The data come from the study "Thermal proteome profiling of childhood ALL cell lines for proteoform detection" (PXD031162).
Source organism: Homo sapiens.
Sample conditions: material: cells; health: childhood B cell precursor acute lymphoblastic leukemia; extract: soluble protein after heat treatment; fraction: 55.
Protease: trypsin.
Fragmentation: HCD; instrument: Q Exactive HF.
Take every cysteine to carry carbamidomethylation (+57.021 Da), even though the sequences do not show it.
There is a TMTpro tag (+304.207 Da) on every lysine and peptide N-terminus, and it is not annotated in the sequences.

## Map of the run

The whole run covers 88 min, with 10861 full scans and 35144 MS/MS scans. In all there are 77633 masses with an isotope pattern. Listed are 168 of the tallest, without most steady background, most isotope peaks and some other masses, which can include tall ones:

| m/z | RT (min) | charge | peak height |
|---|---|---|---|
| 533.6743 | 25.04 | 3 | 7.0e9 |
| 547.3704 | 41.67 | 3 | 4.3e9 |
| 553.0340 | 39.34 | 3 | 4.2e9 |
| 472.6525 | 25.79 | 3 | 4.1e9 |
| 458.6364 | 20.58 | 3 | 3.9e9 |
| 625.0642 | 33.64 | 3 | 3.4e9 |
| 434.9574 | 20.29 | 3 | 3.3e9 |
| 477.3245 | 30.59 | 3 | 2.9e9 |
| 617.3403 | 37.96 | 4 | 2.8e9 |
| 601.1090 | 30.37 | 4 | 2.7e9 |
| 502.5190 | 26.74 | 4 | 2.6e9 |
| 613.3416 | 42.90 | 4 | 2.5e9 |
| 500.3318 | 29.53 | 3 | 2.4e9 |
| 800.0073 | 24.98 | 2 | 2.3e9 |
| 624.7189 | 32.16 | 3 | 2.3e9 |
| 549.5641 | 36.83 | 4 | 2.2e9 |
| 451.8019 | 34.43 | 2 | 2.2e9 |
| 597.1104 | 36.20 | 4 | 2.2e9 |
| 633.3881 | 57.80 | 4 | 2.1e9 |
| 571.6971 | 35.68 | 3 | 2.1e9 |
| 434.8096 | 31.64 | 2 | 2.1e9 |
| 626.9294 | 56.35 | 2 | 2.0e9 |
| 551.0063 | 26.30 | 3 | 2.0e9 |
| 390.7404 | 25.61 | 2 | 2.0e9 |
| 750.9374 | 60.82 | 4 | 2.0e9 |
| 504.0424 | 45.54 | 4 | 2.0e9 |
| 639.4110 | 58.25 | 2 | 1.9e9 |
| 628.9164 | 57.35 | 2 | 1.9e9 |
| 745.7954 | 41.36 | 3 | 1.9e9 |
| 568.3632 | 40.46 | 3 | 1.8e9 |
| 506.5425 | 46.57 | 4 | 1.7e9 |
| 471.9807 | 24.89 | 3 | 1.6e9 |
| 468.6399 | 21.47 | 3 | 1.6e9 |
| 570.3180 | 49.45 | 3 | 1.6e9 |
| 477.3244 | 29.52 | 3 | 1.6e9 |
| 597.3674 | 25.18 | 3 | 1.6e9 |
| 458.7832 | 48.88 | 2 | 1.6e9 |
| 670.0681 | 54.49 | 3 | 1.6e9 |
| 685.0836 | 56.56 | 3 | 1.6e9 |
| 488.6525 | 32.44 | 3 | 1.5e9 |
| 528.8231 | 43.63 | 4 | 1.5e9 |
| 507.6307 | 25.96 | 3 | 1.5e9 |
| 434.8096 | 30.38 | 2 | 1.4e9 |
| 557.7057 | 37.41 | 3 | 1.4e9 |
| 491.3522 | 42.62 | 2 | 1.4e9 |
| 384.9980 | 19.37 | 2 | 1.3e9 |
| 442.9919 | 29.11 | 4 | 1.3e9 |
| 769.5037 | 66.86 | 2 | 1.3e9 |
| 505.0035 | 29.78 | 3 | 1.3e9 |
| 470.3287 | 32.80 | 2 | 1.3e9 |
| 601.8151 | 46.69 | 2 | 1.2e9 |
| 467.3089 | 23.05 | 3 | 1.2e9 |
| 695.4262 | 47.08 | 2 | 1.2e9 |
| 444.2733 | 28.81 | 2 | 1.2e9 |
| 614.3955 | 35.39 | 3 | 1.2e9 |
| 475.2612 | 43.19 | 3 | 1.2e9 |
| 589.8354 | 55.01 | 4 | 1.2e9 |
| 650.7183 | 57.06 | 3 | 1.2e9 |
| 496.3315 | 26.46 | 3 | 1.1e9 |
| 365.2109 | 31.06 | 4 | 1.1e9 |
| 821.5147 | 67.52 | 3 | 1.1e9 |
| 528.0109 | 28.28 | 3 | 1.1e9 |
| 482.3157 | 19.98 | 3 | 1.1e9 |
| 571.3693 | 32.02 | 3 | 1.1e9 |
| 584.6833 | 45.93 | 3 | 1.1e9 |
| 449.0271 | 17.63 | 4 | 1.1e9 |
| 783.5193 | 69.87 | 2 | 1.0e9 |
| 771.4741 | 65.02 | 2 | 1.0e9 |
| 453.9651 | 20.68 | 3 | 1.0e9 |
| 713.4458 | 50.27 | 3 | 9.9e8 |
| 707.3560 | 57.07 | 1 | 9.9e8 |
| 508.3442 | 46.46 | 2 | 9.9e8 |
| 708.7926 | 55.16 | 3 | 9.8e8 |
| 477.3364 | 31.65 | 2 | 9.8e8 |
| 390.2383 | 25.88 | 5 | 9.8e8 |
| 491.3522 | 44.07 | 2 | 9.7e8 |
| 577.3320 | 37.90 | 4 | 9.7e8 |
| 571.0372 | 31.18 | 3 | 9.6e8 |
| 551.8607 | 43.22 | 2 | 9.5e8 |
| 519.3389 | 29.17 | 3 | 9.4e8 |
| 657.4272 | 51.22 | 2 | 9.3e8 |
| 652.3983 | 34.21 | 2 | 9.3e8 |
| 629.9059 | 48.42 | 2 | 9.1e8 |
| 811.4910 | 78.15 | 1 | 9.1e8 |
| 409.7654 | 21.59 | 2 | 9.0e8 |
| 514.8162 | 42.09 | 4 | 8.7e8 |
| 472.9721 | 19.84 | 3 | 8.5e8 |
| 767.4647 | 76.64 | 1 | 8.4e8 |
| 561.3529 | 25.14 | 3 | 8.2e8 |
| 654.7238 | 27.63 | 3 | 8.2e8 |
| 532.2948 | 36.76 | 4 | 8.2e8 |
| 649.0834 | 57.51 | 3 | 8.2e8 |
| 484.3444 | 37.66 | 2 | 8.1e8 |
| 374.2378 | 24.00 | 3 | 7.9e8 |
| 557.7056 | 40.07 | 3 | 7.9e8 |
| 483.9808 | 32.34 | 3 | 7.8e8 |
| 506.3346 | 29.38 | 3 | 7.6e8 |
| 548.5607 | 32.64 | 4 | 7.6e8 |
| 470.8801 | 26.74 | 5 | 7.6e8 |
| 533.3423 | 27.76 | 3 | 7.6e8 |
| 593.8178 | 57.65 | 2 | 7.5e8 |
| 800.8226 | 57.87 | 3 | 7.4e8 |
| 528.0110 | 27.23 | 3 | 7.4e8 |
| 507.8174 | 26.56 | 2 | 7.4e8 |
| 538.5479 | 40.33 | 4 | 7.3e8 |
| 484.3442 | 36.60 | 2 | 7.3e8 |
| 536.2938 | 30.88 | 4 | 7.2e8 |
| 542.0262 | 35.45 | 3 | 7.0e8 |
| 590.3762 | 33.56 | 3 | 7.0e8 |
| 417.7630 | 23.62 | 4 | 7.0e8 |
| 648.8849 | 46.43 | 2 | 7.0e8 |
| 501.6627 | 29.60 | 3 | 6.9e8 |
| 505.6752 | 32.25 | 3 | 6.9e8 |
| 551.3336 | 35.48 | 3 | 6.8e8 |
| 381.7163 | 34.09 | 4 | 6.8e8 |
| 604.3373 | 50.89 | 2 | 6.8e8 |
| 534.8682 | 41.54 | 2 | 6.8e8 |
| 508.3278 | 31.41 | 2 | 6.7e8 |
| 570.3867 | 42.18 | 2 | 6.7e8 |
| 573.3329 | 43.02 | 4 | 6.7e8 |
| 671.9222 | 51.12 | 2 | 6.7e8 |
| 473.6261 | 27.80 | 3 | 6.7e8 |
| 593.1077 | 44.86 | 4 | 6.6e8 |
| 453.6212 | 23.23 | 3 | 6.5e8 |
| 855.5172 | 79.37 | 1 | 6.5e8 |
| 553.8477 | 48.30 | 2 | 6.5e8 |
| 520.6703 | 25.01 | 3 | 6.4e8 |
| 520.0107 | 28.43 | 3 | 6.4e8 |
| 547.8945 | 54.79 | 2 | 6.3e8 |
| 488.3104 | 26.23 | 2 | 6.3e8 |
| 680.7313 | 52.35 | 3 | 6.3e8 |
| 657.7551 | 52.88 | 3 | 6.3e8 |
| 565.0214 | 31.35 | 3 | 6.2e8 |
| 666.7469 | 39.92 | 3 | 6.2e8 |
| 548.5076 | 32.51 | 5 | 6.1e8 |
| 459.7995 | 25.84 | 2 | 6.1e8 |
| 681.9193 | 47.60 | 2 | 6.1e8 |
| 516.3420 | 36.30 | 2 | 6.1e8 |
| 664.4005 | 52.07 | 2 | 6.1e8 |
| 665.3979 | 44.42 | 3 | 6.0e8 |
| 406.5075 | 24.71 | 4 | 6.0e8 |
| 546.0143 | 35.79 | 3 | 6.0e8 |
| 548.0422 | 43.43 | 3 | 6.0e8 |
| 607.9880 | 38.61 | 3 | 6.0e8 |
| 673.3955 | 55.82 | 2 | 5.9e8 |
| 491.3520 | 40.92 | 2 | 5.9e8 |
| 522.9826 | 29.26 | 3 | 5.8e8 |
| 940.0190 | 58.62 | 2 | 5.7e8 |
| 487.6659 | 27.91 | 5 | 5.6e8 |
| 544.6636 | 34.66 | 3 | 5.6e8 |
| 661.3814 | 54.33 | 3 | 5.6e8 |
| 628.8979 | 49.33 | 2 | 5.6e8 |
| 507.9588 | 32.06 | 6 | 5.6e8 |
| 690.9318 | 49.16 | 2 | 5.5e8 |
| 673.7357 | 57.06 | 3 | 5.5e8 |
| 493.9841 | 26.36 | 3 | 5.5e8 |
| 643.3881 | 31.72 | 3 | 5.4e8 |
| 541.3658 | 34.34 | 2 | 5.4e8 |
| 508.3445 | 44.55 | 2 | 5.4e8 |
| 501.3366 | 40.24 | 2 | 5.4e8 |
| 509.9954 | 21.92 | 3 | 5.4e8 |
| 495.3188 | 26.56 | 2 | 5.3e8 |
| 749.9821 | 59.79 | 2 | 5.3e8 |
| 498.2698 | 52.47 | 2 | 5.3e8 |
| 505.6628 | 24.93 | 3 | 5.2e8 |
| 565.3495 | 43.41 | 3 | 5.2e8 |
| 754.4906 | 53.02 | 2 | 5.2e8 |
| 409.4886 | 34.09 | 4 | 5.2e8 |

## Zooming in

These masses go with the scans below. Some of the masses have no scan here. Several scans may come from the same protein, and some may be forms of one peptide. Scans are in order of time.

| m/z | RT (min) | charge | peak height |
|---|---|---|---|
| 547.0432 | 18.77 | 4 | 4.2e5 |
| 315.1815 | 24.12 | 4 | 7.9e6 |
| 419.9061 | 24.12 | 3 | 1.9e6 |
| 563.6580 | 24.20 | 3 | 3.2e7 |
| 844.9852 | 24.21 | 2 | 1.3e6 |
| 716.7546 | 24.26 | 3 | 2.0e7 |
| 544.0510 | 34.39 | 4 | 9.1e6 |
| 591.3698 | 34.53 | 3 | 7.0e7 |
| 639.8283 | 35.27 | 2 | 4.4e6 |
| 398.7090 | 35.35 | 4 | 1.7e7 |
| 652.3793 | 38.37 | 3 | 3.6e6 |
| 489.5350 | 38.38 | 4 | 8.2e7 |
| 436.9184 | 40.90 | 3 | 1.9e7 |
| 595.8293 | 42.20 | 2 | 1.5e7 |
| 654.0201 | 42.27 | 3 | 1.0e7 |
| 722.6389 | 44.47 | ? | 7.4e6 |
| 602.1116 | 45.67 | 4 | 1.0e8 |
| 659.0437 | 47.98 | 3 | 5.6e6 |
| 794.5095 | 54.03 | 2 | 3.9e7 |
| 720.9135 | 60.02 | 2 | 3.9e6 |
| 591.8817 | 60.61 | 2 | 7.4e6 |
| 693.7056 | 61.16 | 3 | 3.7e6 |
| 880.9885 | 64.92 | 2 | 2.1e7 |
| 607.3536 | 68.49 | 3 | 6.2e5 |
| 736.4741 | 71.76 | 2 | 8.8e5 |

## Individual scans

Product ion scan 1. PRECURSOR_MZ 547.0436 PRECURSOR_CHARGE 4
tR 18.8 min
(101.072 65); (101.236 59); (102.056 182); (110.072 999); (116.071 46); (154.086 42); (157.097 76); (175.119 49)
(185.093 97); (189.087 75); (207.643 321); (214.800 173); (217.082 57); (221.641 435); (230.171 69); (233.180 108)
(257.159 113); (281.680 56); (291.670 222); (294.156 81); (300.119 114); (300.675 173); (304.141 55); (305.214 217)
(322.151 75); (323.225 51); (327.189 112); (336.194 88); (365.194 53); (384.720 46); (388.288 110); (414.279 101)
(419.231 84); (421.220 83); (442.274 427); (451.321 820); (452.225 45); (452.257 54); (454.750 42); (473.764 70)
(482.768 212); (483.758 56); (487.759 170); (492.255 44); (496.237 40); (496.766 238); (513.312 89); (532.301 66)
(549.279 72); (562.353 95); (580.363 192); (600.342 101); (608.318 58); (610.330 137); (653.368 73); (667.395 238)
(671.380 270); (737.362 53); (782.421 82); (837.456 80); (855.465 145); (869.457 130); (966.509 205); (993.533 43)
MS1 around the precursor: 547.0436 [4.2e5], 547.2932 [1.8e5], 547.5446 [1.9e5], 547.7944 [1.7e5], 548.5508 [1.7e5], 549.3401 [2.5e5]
Explained peaks: y1+ = 451.32, y2+ = 580.36, y3+ = 667.40, y4+ = 782.42, y5+ = 869.46, y6+ = 966.51, y6++ = 483.76, b1+ = 442.27, b1++ = 221.64, b2+ = 513.31, b2++ = 257.16, b3+ = 600.34, b3++ = 300.68, b4+ = 671.38, b4++ = 336.19, b5++ = 384.72, b6+ = 855.47, b7++ = 496.77, b9++ = 610.33, y2-H2O+ = 562.35, y2-H2O++ = 281.68, b3-H2O++ = 291.67, b4-H2O+ = 653.37, b4-H2O++ = 327.19, b6-H2O+ = 837.46, b6-H2O++ = 419.23, b7-H2O++ = 487.76, a1+ = 414.28, internal PS-CO = 157.10, internal PS = 185.09, internal SE-CO = 189.09, internal SE = 217.08, internal PSD = 300.12, internal PSH-H2O = 304.14, internal PSH = 322.15, internal HVQ = 365.19, internal PSHV = 421.22, internal SHVQ = 452.23, internal PSHVQ = 549.28, Q immonium = 101.07, E immonium = 102.06, H immonium = 110.07, intact tag = 305.21
Suggested sequence: HASAPSHVQPSDSEK
Estimated confidence: almost certain
Source protein: TBC1 domain family member 4 (TBC1D4, O60343)

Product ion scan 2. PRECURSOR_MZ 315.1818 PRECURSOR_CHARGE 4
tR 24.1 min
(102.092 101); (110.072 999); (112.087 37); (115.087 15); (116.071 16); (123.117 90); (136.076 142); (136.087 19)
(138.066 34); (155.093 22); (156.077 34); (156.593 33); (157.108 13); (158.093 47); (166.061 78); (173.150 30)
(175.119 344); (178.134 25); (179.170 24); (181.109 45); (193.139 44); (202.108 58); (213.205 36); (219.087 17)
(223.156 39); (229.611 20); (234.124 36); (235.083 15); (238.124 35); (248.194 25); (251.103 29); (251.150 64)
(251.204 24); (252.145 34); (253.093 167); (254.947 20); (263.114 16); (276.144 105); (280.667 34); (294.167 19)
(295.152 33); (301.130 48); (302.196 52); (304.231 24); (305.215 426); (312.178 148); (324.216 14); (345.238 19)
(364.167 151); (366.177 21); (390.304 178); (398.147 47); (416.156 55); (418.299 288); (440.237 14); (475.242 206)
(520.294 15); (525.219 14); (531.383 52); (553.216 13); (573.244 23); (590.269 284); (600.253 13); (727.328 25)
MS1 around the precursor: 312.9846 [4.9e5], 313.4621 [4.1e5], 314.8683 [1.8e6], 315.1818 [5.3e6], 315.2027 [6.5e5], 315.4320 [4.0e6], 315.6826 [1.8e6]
Explained peaks: y1+ = 175.12, y2+ = 312.18, y2++ = 156.59, y3+ = 475.24, y3++ = 238.12, y4+ = 590.27, y5+ = 727.33, y5++ = 364.17, b1+ = 418.30, b2+ = 531.38, y1-H2O+ = 157.11, y1-NH3+ = 158.09, y2-H2O+ = 294.17, y2-NH3+ = 295.15, y3-NH3++ = 229.61, y4-NH3+ = 573.24, a1+ = 390.30, internal LH-CO = 223.16, internal LH = 251.15, internal HD = 253.09, internal YH = 301.13, internal LHD = 366.18, internal HDY = 416.16, internal HDYH = 553.22, H immonium = 110.07, R-NH3 immonium = 112.09, Y immonium = 136.08, intact tag = 305.22
Suggested sequence: LLHDYHR
Estimated confidence: almost certain
Source protein: TBC1 domain family member 4 (TBC1D4, O60343) (or a close relative)

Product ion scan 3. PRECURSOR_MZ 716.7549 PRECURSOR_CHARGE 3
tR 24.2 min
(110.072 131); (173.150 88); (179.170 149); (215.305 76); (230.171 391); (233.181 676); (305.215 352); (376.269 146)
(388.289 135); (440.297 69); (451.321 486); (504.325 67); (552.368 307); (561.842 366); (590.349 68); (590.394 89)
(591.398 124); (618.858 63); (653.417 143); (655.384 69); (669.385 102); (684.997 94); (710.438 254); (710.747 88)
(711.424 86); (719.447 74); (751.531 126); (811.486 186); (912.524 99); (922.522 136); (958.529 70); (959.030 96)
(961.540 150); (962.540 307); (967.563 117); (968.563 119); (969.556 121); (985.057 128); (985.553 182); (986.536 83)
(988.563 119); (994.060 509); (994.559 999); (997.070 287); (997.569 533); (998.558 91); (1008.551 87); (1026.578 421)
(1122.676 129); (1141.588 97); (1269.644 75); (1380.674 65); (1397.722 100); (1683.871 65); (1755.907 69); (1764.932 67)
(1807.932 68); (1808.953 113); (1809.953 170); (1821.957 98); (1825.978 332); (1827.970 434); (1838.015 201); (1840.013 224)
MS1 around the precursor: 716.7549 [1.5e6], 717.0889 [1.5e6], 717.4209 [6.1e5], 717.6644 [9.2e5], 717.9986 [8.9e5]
Explained peaks: -
Suggested sequence: no reliable match

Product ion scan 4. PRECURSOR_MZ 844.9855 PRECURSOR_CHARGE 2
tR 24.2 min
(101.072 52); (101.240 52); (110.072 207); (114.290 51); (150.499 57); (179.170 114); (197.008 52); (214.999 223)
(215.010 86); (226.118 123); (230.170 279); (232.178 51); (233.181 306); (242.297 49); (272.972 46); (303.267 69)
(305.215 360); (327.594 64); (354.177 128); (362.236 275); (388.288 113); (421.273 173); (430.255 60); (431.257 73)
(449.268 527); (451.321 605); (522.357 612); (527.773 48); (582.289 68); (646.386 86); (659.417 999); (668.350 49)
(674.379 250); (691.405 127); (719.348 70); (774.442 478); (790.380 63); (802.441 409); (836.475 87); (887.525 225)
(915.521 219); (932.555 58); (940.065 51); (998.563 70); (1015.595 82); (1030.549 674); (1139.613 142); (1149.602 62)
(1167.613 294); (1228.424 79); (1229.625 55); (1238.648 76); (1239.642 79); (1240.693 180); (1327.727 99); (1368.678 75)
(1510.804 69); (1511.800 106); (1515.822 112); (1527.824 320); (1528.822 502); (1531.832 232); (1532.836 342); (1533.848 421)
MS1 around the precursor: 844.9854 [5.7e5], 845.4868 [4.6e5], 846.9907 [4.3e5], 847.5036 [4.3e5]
Explained peaks: y1+ = 451.32, y2+ = 522.36, y3+ = 659.42, y4+ = 774.44, y5+ = 887.53, y6+ = 1015.60, y8+ = 1240.69, y9+ = 1327.73, b1+ = 362.24, b2+ = 449.27, b4+ = 674.38, b5+ = 802.44, b6+ = 915.52, b7+ = 1030.55, b8+ = 1167.61, b9+ = 1238.65, y6-NH3+ = 998.56, b2-H2O+ = 431.26, b8-H2O+ = 1149.60, a2+ = 421.27, a4+ = 646.39, a8+ = 1139.61, prec-NH3++ = 836.48, internal PQ = 226.12, internal PQQ = 354.18, internal PQQID = 582.29, internal PQQIDH = 719.35, Q immonium = 101.07, H immonium = 110.07, intact tag = 305.22, b9+ isotope = 1239.64
Suggested sequence: GSPQQIDHAK
Estimated confidence: almost certain
Source protein: Far upstream element-binding protein 2 (KHSRP, Q92945)

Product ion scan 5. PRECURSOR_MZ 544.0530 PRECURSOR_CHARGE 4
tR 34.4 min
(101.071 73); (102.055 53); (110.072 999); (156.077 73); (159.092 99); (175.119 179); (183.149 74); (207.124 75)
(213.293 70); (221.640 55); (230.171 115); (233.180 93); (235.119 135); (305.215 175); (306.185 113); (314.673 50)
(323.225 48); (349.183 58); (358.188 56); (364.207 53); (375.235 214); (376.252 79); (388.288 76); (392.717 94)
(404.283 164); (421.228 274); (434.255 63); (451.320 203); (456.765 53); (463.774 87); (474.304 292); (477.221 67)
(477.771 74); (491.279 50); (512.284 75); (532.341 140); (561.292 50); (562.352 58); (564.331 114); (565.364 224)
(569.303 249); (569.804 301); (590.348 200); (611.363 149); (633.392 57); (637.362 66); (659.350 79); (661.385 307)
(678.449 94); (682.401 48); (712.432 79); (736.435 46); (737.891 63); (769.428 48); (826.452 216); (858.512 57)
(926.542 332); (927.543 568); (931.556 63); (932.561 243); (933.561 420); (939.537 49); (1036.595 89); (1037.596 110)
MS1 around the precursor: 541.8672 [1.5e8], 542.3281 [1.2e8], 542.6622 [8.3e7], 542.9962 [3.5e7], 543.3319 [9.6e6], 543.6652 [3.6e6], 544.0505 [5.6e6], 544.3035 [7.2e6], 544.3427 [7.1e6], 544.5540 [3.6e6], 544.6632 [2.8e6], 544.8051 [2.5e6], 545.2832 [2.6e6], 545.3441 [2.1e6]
Explained peaks: y1+ = 175.12, y3+ = 375.24, y4+ = 474.30, y5+ = 611.36, y5++ = 306.19, y6+ = 682.40, y7+ = 769.43, y8+ = 826.45, y9+ = 939.54, y10+ = 1036.60, b1+ = 404.28, b2+ = 532.34, b3+ = 661.39, b6++ = 512.28, b7++ = 569.30, b11-NH3++ = 737.89, a3+ = 633.39, internal PHQN = 477.22, Q immonium = 101.07, E immonium = 102.06, H immonium = 110.07, intact tag = 305.22, b7++ isotope = 569.80, y10+ isotope = 1037.60
Suggested sequence: VQEPHQNPLGSAHVSIR
Estimated confidence: almost certain
Source protein: Transcription factor HIVEP2 (HIVEP2, P31629)

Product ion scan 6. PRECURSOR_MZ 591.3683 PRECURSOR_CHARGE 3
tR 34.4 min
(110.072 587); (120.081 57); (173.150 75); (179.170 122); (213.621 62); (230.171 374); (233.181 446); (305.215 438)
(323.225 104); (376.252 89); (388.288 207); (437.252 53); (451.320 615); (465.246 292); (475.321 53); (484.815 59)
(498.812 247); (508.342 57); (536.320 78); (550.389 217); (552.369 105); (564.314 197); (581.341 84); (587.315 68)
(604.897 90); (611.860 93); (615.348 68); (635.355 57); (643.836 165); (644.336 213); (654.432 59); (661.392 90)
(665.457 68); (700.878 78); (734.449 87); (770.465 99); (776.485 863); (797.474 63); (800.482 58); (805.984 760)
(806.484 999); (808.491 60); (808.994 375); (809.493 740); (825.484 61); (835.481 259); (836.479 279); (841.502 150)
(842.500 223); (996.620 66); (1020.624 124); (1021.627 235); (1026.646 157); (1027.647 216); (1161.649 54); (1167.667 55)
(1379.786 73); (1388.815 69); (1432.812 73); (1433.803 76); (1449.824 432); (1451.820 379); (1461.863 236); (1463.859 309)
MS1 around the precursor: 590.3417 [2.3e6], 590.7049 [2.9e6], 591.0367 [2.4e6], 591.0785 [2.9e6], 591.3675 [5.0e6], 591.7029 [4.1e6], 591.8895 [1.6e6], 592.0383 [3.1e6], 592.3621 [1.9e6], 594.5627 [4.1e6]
Explained peaks: y1+ = 451.32, y2+ = 550.39, y4+ = 776.49, y5++ = 604.90, y6++ = 654.43, b1+ = 465.25, b2+ = 564.31, b3+ = 996.62, b3++ = 498.81, b5++ = 611.86, b6++ = 661.39, a1+ = 437.25, a2+ = 536.32, intact tag = 305.22
Suggested sequence: CVKPEVK
Estimated confidence: highly likely
Source protein: Dedicator of cytokinesis protein 8 (DOCK8, Q8NF50)

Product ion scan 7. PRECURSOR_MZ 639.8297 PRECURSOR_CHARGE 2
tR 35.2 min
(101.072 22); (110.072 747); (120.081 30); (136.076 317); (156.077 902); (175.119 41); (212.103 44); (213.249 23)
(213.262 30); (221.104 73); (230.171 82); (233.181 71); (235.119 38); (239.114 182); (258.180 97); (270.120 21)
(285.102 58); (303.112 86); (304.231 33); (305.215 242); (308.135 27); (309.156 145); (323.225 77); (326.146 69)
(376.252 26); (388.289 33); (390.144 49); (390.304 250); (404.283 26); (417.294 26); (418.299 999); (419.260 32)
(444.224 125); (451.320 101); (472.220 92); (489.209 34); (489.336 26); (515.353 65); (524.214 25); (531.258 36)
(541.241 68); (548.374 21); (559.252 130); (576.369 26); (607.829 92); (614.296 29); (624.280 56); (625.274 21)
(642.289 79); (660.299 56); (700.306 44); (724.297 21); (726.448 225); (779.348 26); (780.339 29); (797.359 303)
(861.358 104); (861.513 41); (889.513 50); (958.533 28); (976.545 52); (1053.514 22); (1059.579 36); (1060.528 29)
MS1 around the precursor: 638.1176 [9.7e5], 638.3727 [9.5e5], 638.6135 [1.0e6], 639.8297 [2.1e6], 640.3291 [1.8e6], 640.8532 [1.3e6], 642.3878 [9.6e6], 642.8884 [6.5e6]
Explained peaks: y1+ = 156.08, y2+ = 303.11, y3+ = 390.14, y7+ = 861.36, b1+ = 418.30, b2+ = 515.35, b4+ = 726.45, b5+ = 889.51, b6+ = 976.55, y2-CH4SO+ = 239.11, y2-H2O+ = 285.10, y3-CH4SO+ = 326.15, y4-CH4SO+ = 489.21, y6-CH4SO+ = 700.31, y7-CH4SO+ = 797.36, b6-H2O+ = 958.53, b7-CH4SO+ = 1059.58, a1+ = 390.30, a5+ = 861.51, prec-CH4SO++ = 607.83, internal PN = 212.10, internal PPN = 309.16, internal PPNY = 472.22, internal PPNYS = 559.25, H immonium = 110.07, Y immonium = 136.08, intact tag = 305.22
Suggested sequence: LPPNYSM(ox)H
Estimated confidence: almost certain
Source protein: Dedicator of cytokinesis protein 8 (DOCK8, Q8NF50)

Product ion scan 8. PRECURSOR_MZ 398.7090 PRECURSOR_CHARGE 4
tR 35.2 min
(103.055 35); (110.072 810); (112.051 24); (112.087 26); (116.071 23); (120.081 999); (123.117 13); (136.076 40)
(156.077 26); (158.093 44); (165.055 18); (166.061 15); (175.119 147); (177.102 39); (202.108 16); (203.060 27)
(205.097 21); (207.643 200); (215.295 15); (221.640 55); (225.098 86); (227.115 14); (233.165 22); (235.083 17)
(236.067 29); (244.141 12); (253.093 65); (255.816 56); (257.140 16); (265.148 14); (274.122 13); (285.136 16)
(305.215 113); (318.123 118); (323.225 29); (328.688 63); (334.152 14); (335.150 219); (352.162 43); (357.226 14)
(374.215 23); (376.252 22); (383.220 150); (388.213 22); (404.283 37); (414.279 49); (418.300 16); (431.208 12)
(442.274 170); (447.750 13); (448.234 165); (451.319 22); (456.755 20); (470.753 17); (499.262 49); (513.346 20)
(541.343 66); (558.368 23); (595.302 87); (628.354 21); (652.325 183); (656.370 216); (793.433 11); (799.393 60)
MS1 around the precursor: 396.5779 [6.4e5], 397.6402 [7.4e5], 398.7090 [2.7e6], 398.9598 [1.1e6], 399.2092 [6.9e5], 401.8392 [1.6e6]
Explained peaks: y1+ = 175.12, y2+ = 335.15, y3+ = 448.23, y4+ = 595.30, y5+ = 652.33, y6+ = 799.39, b1+ = 442.27, b1++ = 221.64, b2+ = 541.34, b3+ = 656.37, b3++ = 328.69, b4+ = 793.43, b4+++ = 265.15, b5++ = 470.75, b6++ = 499.26, y1-NH3+ = 158.09, y2-NH3+ = 318.12, y3-NH3+ = 431.21, b4-H2O++ = 388.21, a1+ = 414.28, a2+ = 513.35, internal FG-CO = 177.10, internal FG = 205.10, internal DH-CO = 225.10, internal DH = 253.09, internal HF-CO = 257.14, internal IC = 274.12, internal HF = 285.14, internal VDH = 352.16, H immonium = 110.07, R-NH3 immonium = 112.09, F immonium = 120.08, intact tag = 305.22
Suggested sequence: HVDHFGFICR
Estimated confidence: almost certain
Source protein: TBC1 domain family member 4 (TBC1D4, O60343) (or a close relative)

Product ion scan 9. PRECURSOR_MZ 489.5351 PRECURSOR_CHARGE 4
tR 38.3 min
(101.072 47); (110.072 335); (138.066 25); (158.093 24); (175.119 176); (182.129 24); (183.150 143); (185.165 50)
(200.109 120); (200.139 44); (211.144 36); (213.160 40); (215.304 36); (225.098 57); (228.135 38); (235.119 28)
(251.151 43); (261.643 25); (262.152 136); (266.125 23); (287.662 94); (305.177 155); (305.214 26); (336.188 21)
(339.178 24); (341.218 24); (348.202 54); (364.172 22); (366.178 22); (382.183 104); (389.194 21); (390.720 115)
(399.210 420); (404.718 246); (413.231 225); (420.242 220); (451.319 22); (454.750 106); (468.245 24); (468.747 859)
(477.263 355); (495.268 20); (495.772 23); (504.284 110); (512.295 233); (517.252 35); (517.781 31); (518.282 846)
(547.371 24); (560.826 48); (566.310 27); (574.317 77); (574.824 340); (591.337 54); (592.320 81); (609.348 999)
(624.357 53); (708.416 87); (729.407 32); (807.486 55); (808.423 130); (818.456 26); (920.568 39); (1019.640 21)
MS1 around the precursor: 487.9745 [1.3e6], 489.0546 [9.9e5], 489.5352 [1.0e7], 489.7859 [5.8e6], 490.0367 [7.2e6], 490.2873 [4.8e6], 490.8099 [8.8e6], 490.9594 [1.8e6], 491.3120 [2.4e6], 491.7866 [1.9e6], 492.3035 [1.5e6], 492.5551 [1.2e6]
Explained peaks: y1+ = 175.12, y2+ = 262.15, y3+ = 399.21, y3++ = 200.11, y4+ = 512.30, y5+ = 609.35, y5++ = 305.18, y6+ = 708.42, y7+ = 807.49, y8+ = 920.57, y9+ = 1019.64, b1+ = 420.24, b2+ = 477.26, b3+ = 574.32, b5+ = 808.42, b5++ = 404.72, b6++ = 468.75, b7++ = 518.28, b8++ = 574.82, b9++ = 624.36, y1-NH3+ = 158.09, y3-NH3+ = 382.18, y4-NH3+ = 495.27, y5-H2O+ = 591.34, y5-NH3+ = 592.32, b8-NH3++ = 566.31, internal PL-CO = 183.15, internal VL-CO = 185.17, internal QV-CO = 200.14, internal PL = 211.14, internal VL = 213.16, internal HS = 225.10, internal QV = 228.14, internal PH = 235.12, internal LH = 251.15, internal HQ = 266.13, internal QVL = 341.22, internal PLH = 348.20, internal GPPH = 389.19, Q immonium = 101.07, H immonium = 110.07, intact tag = 305.21
Suggested sequence: DGPPHQVLVVPLHSR
Estimated confidence: almost certain
Source protein: Pre-rRNA-processing protein TSR1 homolog (TSR1, Q2NL82)

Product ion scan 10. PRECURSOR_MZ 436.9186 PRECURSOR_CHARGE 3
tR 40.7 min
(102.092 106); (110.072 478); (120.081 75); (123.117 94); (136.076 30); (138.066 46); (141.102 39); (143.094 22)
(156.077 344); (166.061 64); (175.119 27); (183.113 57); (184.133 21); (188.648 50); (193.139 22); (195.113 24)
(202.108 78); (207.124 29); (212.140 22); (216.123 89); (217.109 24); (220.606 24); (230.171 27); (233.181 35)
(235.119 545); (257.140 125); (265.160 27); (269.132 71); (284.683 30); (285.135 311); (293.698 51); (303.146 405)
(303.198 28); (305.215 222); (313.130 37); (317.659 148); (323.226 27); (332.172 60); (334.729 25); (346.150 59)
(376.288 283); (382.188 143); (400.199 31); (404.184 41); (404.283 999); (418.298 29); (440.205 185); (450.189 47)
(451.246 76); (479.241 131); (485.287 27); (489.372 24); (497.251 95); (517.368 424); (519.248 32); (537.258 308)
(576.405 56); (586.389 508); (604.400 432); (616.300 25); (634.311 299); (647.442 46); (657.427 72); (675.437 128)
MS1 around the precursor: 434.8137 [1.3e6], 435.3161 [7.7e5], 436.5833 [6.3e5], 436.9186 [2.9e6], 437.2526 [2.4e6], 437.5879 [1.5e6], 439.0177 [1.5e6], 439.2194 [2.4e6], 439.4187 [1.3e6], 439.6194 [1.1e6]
Explained peaks: -
Suggested sequence: unassigned

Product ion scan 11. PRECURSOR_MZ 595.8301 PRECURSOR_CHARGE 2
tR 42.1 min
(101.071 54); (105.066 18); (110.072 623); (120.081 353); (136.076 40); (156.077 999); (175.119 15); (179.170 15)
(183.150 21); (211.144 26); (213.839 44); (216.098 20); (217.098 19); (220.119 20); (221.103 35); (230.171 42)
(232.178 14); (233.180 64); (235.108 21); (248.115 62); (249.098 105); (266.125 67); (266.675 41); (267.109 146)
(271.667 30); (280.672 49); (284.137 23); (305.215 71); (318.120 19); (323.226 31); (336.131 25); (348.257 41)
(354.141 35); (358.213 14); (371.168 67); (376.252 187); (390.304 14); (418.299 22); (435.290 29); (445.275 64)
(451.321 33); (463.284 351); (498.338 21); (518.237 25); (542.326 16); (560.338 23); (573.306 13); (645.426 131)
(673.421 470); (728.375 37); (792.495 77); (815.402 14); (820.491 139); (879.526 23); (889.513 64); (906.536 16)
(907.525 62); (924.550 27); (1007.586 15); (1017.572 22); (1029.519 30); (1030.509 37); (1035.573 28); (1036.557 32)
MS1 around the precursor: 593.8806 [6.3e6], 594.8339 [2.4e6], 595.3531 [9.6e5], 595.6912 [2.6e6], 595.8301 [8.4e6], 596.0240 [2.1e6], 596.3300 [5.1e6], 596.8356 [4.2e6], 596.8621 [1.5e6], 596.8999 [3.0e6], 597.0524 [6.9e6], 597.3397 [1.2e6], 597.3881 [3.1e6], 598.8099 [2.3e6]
Explained peaks: y1+ = 156.08, y2+ = 284.14, y3+ = 371.17, y4+ = 518.24, y6+ = 728.38, y7+ = 815.40, b1+ = 376.25, b2+ = 463.28, b3+ = 560.34, b4+ = 673.42, b5+ = 820.49, b6+ = 907.53, b7+ = 1035.57, y2-H2O+ = 266.13, y2-NH3+ = 267.11, y3-NH3+ = 354.14, b2-H2O+ = 445.28, b3-H2O+ = 542.33, b6-H2O+ = 889.51, b7-H2O+ = 1017.57, a1+ = 348.26, a2+ = 435.29, a4+ = 645.43, a5+ = 792.50, a6+ = 879.53, a7+ = 1007.59, internal PL-CO = 183.15, internal PL = 211.14, internal SQ = 216.10, internal FS-H2O = 217.10, internal FS = 235.11, internal PLF = 358.21, internal PLFSQ = 573.31, Q immonium = 101.07, H immonium = 110.07, F immonium = 120.08, intact tag = 305.22
Suggested sequence: ASPLFSQH
Estimated confidence: almost certain
Source protein: Pre-rRNA-processing protein TSR1 homolog (TSR1, Q2NL82)

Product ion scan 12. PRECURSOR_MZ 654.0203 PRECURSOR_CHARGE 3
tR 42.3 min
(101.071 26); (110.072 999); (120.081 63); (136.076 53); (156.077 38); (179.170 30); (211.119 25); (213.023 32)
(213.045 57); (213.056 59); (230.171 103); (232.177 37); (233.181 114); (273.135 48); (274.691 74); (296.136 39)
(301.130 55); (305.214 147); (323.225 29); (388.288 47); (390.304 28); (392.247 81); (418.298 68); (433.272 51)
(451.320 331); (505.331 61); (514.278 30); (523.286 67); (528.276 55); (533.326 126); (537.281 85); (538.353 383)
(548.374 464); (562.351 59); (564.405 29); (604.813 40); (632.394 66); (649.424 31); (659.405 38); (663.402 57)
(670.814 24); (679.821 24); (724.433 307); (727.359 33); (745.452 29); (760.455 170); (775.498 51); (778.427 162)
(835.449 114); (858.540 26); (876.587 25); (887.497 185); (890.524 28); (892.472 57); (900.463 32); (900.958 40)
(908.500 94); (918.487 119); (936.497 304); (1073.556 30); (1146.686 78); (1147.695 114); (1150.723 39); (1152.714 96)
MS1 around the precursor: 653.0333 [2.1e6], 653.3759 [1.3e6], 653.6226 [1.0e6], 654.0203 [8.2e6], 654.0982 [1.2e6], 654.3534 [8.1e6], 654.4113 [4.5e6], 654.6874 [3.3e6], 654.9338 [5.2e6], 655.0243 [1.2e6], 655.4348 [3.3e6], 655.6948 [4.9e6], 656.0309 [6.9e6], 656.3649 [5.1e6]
Explained peaks: y1+ = 451.32, y2+ = 538.35, y3+ = 724.43, y4+ = 887.50, b1+ = 392.25, b2+ = 505.33, b3+ = 562.35, b4+ = 663.40, b5+ = 778.43, b6+ = 835.45, b7+ = 936.50, b8+ = 1073.56, b8++ = 537.28, b7-H2O+ = 918.49, b8-H2O++ = 528.28, a7+ = 908.50, internal HY-CO = 273.14, internal GTH = 296.14, internal HY = 301.13, H immonium = 110.07, Y immonium = 136.08, intact tag = 305.21
Suggested sequence: SLGTDGTHYWSK
Estimated confidence: almost certain
Source protein: Dihydropyrimidinase-related protein 1 (CRMP1, Q14194)

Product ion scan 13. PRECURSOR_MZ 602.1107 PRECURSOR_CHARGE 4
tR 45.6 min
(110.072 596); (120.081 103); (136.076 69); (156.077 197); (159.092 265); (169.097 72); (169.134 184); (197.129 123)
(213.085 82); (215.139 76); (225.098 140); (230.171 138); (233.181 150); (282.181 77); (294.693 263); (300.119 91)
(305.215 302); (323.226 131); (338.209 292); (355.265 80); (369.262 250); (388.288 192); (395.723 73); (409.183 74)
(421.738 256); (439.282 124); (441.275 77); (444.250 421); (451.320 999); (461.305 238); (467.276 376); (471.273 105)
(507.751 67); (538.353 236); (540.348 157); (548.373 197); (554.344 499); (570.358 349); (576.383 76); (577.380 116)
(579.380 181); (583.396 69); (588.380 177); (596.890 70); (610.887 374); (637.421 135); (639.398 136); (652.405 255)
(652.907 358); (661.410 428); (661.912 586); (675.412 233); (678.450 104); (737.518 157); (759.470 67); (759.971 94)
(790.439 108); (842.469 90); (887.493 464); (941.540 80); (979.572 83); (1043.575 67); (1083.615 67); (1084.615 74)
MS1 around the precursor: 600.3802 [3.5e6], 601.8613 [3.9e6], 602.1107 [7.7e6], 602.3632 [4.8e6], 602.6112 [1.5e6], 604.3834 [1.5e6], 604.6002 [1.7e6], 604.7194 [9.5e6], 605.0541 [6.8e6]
Explained peaks: y1+ = 451.32, y2+ = 588.38, y2++ = 294.69, y3+ = 675.41, y3++ = 338.21, y4+ = 790.44, y4++ = 395.72, y5+ = 887.49, y5++ = 444.25, y7+ = 1083.62, b1+ = 737.52, b1++ = 369.26, b3++ = 461.31, b4++ = 554.34, b5++ = 610.89, b6++ = 661.41, b8++ = 759.47, b6-H2O++ = 652.41, internal PV-CO = 169.13, internal PV = 197.13, internal LT = 215.14, internal SH = 225.10, internal PDS = 300.12, H immonium = 110.07, W immonium = 159.09, intact tag = 305.22, b6-H2O++ isotope = 652.91, b6++ isotope = 661.91, b8++ isotope = 759.97, y7+ isotope = 1084.62
Suggested sequence: KPSWLTPVPDSHK with an M+1 precursor
Estimated confidence: almost certain
Source protein: Proteasome activator complex subunit 4 (PSME4, Q14997)

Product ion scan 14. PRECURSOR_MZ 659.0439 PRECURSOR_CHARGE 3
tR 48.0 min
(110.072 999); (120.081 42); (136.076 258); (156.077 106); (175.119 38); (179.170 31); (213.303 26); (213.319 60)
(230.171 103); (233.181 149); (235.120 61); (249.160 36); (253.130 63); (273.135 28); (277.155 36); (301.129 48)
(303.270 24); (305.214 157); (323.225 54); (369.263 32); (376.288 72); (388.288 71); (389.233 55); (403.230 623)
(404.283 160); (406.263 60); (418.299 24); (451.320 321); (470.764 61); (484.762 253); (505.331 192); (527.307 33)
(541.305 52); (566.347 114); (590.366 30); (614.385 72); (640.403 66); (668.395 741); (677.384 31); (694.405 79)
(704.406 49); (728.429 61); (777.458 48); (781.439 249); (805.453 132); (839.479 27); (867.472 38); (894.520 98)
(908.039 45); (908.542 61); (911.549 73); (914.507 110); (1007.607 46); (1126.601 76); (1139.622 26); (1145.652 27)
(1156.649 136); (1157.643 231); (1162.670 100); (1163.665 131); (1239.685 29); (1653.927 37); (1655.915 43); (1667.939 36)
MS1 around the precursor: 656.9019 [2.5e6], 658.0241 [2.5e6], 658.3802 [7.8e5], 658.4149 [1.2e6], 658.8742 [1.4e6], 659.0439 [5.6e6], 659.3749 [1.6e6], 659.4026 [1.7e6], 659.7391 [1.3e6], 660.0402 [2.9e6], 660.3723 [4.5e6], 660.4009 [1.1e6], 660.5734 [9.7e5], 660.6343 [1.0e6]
Explained peaks: y1+ = 451.32, y2+ = 566.35, y3+ = 694.41, y4+ = 781.44, y5+ = 894.52, y6+ = 1007.61, b1+ = 406.26, b2+ = 505.33, b3+ = 668.40, b4+ = 805.45, b4++ = 403.23, b5++ = 484.76, b6++ = 541.31, y3-NH3+ = 677.38, a3+ = 640.40, a4+ = 777.46, internal YL-CO = 249.16, internal YH-CO = 273.14, internal YL = 277.16, internal YH = 301.13, H immonium = 110.07, Y immonium = 136.08, intact tag = 305.21
Suggested sequence: TVYHYLISQDK
Estimated confidence: almost certain
Source protein: Tyrosine-protein kinase ZAP-70 (ZAP70, P43403)

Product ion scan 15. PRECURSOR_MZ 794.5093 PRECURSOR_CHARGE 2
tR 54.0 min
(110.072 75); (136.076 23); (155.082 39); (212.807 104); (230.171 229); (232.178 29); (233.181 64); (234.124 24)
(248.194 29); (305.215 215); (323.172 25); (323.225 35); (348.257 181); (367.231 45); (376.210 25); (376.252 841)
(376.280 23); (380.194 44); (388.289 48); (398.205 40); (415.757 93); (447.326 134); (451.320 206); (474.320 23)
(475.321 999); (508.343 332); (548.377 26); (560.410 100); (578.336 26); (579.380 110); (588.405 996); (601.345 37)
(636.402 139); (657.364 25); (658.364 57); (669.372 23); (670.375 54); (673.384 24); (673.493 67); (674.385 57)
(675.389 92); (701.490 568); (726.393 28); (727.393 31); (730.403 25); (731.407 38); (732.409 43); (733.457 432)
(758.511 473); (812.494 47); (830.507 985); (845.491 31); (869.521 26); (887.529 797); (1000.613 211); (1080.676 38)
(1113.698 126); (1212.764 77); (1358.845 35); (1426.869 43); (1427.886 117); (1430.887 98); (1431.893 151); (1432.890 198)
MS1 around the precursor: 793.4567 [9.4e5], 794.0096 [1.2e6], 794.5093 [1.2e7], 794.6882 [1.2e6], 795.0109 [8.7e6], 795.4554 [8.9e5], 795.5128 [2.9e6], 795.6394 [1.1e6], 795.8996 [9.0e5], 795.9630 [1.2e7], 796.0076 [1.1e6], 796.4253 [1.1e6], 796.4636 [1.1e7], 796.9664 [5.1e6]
Explained peaks: y1+ = 451.32, y2+ = 508.34, y3+ = 579.38, y4+ = 636.40, y5+ = 733.46, y5++ = 367.23, y6+ = 830.51, y6++ = 415.76, y7+ = 887.53, y8+ = 1000.61, y9+ = 1113.70, y10+ = 1212.76, b1+ = 376.25, b2+ = 475.32, b3+ = 588.41, b4+ = 701.49, b5+ = 758.51, b9+ = 1080.68, a1+ = 348.26, a2+ = 447.33, a3+ = 560.41, a4+ = 673.49, internal GP = 155.08, internal PPGA = 323.17, internal PPGAG = 380.19, intact tag = 305.22
Suggested sequence: AVLLGPPGAGK
Estimated confidence: almost certain
Source protein: Adenylate kinase 2, mitochondrial (AK2, P54819)

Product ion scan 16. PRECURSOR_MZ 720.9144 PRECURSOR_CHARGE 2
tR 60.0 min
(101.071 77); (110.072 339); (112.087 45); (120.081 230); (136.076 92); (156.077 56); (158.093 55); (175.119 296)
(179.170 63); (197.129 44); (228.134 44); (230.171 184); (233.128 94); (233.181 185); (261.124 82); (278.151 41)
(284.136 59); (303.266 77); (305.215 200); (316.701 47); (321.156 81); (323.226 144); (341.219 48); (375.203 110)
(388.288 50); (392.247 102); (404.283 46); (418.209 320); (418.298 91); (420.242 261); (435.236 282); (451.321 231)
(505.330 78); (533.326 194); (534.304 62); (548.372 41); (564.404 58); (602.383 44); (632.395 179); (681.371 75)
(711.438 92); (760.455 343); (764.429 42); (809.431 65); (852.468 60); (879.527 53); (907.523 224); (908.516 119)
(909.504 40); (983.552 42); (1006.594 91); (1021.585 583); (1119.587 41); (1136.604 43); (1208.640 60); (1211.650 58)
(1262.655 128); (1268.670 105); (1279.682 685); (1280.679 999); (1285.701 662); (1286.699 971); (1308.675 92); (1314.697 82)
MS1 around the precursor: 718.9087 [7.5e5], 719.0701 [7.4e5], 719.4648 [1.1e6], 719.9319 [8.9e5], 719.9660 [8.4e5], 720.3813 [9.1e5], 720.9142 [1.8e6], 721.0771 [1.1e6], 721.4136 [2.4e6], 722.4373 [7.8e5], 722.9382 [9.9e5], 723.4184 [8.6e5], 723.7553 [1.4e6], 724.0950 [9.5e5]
Explained peaks: y1+ = 175.12, y3+ = 435.24, y4+ = 534.30, y5+ = 681.37, y6+ = 809.43, y8+ = 1021.59, b1+ = 420.24, b2+ = 533.33, b3+ = 632.40, b4+ = 760.46, b5+ = 907.52, b6+ = 1006.59, y1-NH3+ = 158.09, y2-NH3+ = 321.16, y3-NH3+ = 418.21, a1+ = 392.25, a2+ = 505.33, a5+ = 879.53, internal IVQ = 341.22, internal VQF = 375.20, Q immonium = 101.07, R-NH3 immonium = 112.09, F immonium = 120.08, Y immonium = 136.08, intact tag = 305.22
Suggested sequence: DIVQFVPYR
Estimated confidence: almost certain
Source protein: Copine-1 (CPNE1, Q99829)

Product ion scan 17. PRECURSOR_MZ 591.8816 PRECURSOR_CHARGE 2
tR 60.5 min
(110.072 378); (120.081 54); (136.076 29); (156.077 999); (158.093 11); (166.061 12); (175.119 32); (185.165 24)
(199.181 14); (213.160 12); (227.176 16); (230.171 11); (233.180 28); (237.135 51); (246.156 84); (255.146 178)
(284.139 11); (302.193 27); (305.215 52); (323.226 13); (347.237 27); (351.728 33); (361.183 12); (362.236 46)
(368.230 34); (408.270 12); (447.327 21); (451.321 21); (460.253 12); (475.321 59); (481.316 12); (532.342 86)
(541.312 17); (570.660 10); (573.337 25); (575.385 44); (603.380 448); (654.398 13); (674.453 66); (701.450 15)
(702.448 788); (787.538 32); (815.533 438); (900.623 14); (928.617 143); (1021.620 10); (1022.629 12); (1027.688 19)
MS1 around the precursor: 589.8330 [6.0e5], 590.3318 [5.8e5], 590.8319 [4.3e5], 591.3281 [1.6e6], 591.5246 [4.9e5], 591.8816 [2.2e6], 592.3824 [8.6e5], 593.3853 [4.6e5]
Explained peaks: y1+ = 156.08, y2+ = 255.15, y3+ = 368.23, y4+ = 481.32, b1+ = 362.24, b2+ = 475.32, b3+ = 532.34, b4+ = 603.38, b5+ = 702.45, b6+ = 815.53, b7+ = 928.62, b8+ = 1027.69, y2-H2O+ = 237.14, a2+ = 447.33, a4+ = 575.39, a5+ = 674.45, a6+ = 787.54, a7+ = 900.62, internal VI-CO = 185.17, internal IL-CO = 199.18, internal VI = 213.16, internal IL = 227.18, H immonium = 110.07, intact tag = 305.22
Suggested sequence: GLGAVILVH
Estimated confidence: almost certain
Source protein: Dihydropyrimidinase-related protein 1 (CRMP1, Q14194)

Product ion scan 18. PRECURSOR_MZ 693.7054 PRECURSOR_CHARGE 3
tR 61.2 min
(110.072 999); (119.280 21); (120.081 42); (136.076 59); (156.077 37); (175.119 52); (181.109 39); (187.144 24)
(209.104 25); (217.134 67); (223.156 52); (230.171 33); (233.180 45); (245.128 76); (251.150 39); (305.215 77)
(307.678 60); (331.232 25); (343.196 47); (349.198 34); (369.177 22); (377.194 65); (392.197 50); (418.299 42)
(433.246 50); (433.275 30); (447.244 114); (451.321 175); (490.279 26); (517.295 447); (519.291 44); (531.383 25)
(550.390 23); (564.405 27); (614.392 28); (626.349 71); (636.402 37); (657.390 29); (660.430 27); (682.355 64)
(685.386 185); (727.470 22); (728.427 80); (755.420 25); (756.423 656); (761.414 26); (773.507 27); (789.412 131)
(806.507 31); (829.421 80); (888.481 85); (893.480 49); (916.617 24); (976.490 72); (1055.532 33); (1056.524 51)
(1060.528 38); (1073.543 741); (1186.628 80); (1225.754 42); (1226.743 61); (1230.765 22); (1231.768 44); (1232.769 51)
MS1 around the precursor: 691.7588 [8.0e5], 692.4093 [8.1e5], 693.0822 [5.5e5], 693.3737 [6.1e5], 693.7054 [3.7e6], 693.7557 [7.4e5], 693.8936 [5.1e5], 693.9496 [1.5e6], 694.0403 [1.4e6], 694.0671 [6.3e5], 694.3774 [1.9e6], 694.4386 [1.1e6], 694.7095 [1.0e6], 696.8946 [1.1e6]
Explained peaks: y1+ = 175.12, y5+ = 519.29, y6+ = 682.36, y7+ = 829.42, y8+ = 976.49, y9+ = 1073.54, y10+ = 1186.63, b2+ = 517.30, b4+ = 685.39, b5+ = 756.42, b6+ = 893.48, b6++ = 447.24, y2-NH3+ = 245.13, y9-H2O+ = 1055.53, y9-NH3+ = 1056.52, a4+ = 657.39, a5+ = 728.43, internal AH-CO = 181.11, internal AH = 209.10, internal HL-CO = 223.16, internal HL = 251.15, internal PAAH = 377.19, internal PFF = 392.20, internal PAAHL = 490.28, H immonium = 110.07, F immonium = 120.08, Y immonium = 136.08, intact tag = 305.22
Suggested sequence: PDPAAHLPFFYGSISR
Estimated confidence: almost certain
Source protein: Tyrosine-protein kinase ZAP-70 (ZAP70, P43403)

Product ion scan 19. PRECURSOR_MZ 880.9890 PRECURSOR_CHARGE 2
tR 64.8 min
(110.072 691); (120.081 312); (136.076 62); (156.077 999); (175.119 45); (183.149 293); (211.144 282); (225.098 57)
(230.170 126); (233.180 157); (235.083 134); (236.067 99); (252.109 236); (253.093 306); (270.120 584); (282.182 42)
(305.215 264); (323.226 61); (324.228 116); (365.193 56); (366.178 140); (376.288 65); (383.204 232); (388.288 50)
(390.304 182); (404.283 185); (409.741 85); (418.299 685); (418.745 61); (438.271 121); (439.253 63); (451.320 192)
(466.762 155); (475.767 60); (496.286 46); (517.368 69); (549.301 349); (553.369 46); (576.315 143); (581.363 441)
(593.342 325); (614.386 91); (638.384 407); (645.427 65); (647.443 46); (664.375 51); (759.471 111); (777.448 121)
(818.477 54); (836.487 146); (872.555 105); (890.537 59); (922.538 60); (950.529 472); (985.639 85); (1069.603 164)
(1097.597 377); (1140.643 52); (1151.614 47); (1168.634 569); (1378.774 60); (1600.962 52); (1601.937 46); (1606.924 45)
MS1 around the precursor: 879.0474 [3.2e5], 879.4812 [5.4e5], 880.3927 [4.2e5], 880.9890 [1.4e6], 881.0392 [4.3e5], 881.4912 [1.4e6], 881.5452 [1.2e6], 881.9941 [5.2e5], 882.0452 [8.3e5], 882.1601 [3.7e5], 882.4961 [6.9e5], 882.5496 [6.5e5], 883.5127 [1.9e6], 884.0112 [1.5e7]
Explained peaks: y1+ = 156.08, y2+ = 270.12, y3+ = 383.20, y4+ = 496.29, y5+ = 593.34, y6+ = 664.38, b1+ = 418.30, b2+ = 581.36, b3+ = 638.38, b5+ = 836.49, b6+ = 950.53, b7+ = 1097.60, b8+ = 1168.63, b10+ = 1378.77, y2-H2O+ = 252.11, y2-NH3+ = 253.09, y3-H2O+ = 365.19, y3-NH3+ = 366.18, y5-NH3+ = 576.32, b5-H2O+ = 818.48, b8-NH3+ = 1151.61, a1+ = 390.30, a2+ = 553.37, a6+ = 922.54, a7+ = 1069.60, a8+ = 1140.64, internal PI-CO = 183.15, internal PI = 211.14, internal API = 282.18, internal PII = 324.23, internal PIIN = 438.27, H immonium = 110.07, F immonium = 120.08, Y immonium = 136.08, intact tag = 305.22
Suggested sequence: LYGPTNFAPIINH
Estimated confidence: almost certain
Source protein: Copine-1 (CPNE1, Q99829)

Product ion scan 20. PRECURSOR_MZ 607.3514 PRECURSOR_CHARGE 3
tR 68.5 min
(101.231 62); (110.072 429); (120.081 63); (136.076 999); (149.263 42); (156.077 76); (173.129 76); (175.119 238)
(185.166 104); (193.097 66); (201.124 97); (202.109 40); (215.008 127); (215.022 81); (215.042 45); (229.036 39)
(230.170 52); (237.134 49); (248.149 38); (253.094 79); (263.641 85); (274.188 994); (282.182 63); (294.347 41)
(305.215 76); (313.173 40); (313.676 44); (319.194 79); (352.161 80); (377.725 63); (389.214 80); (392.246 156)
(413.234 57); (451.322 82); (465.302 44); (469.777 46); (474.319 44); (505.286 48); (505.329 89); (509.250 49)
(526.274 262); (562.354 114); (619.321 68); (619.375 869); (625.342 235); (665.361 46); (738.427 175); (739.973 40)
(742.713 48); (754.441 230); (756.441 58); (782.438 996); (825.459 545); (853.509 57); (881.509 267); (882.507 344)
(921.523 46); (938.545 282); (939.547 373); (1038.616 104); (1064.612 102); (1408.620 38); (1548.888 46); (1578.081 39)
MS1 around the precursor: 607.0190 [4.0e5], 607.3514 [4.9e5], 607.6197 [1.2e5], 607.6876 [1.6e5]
Explained peaks: y1+ = 175.12, y2+ = 274.19, y3+ = 389.21, y4+ = 526.27, y4++ = 263.64, y5+ = 625.34, y5++ = 313.17, y6+ = 738.43, y7+ = 825.46, y7++ = 413.23, y8+ = 938.55, y8++ = 469.78, b1+ = 392.25, b2+ = 505.33, b3+ = 562.35, b4+ = 619.38, b5+ = 782.44, b6+ = 881.51, y4-NH3+ = 509.25, y8-NH3+ = 921.52, a5+ = 754.44, a6+ = 853.51, internal LS-CO = 173.13, internal LS = 201.12, internal VH = 237.13, internal HD = 253.09, internal VHD = 352.16, H immonium = 110.07, Y immonium = 136.08, intact tag = 305.22, y5++ isotope = 313.68, b6+ isotope = 882.51, y8+ isotope = 939.55
Suggested sequence: SLGGYVLSLVHDVR with an M+1 precursor
Estimated confidence: almost certain
Source protein: Tyrosine-protein kinase ZAP-70 (ZAP70, P43403)

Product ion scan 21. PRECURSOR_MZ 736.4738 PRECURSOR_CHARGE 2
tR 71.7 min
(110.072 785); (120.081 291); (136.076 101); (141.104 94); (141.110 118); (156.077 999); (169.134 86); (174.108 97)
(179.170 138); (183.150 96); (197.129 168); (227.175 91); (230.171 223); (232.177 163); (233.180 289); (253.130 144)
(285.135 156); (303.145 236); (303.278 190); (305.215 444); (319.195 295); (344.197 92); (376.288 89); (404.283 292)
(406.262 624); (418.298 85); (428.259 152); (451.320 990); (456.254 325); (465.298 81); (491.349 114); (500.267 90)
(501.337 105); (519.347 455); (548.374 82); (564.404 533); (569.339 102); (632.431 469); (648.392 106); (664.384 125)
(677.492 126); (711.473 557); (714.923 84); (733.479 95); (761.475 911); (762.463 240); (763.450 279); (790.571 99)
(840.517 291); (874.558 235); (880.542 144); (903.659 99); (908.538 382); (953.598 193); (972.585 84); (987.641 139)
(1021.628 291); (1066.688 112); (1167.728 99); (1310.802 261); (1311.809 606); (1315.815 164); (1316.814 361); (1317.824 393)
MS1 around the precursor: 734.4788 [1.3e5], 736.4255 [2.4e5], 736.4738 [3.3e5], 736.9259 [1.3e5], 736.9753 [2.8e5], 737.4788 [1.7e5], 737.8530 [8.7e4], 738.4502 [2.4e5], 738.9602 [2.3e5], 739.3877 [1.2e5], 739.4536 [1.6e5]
Explained peaks: y1+ = 451.32, y2+ = 564.40, y3+ = 711.47, y4+ = 840.52, y5+ = 953.60, y6+ = 1066.69, b1+ = 406.26, b2+ = 519.35, b3+ = 632.43, b4+ = 761.48, b5+ = 908.54, b6+ = 1021.63, b2-H2O+ = 501.34, a2+ = 491.35, a4+ = 733.48, a5+ = 880.54, F immonium = 120.08, intact tag = 305.22
Suggested sequence: TLLEFLK
Estimated confidence: almost certain
Source protein: Translation initiation factor eIF2B subunit alpha (EIF2B1, Q14232)

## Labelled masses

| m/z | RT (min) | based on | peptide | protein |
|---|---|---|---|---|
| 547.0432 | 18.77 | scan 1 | HASAPSHVQPSDSEK | TBC1D4 |
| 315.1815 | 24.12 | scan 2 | LLHDYHR | TBC1D4 (or a close relative) |
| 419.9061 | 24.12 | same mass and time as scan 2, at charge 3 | LLHDYHR | TBC1D4 (or a close relative) |
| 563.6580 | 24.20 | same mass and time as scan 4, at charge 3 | GSPQQIDHAK | KHSRP |
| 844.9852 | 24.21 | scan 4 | GSPQQIDHAK | KHSRP |
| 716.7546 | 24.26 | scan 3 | not assigned | - |
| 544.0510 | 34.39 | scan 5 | VQEPHQNPLGSAHVSIR | HIVEP2 |
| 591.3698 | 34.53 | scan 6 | CVKPEVK | DOCK8 |
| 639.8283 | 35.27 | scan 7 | LPPNYSM(ox)H | DOCK8 |
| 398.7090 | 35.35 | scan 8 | HVDHFGFICR | TBC1D4 (or a close relative) |
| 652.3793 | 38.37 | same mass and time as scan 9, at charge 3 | DGPPHQVLVVPLHSR | TSR1 |
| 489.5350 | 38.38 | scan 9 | DGPPHQVLVVPLHSR | TSR1 |
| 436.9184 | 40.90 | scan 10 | not assigned | - |
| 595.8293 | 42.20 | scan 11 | ASPLFSQH | TSR1 |
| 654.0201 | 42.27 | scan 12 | SLGTDGTHYWSK | CRMP1 |
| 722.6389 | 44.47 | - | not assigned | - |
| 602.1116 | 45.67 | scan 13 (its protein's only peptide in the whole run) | KPSWLTPVPDSHK with an M+1 precursor | PSME4 (rests on one peptide) |
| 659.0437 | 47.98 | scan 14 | TVYHYLISQDK | ZAP70 |
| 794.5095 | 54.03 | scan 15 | AVLLGPPGAGK | AK2 |
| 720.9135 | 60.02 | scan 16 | DIVQFVPYR | CPNE1 |
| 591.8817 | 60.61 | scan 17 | GLGAVILVH | CRMP1 |
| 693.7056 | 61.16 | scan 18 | PDPAAHLPFFYGSISR | ZAP70 |
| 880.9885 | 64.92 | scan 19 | LYGPTNFAPIINH | CPNE1 |
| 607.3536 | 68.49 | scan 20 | SLGGYVLSLVHDVR with an M+1 precursor | ZAP70 |
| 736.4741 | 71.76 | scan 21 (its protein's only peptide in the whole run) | TLLEFLK | EIF2B1 (rests on one peptide) |

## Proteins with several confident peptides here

- Scans 1, 2 and 8: 3 peptides of TBC1 domain family member 4 (TBC1D4, O60343). These scans cover residues 339-353, 394-403 and 1061-1067 of its 1298 residues. 2 of the peptides could also come from a close relative.
- Scans 6 and 7: 2 peptides of Dedicator of cytokinesis protein 8 (DOCK8, Q8NF50). These scans cover residues 693-700 and 1202-1208 of its 2099 residues.
- Scans 9 and 11: 2 peptides of Pre-rRNA-processing protein TSR1 homolog (TSR1, Q2NL82). These scans cover residues 79-93 and 625-632 of its 804 residues.
- Scans 12 and 17: 2 peptides of Dihydropyrimidinase-related protein 1 (CRMP1, Q14194). These scans cover residues 190-198 and 282-293 of its 572 residues.
- Scans 14, 18 and 20: 3 peptides of Tyrosine-protein kinase ZAP-70 (ZAP70, P43403). These scans cover residues 2-17, 42-55 and 207-217 of its 619 residues.
- Scans 16 and 19: 2 peptides of Copine-1 (CPNE1, Q99829). These scans cover residues 385-397 and 479-487 of its 537 residues.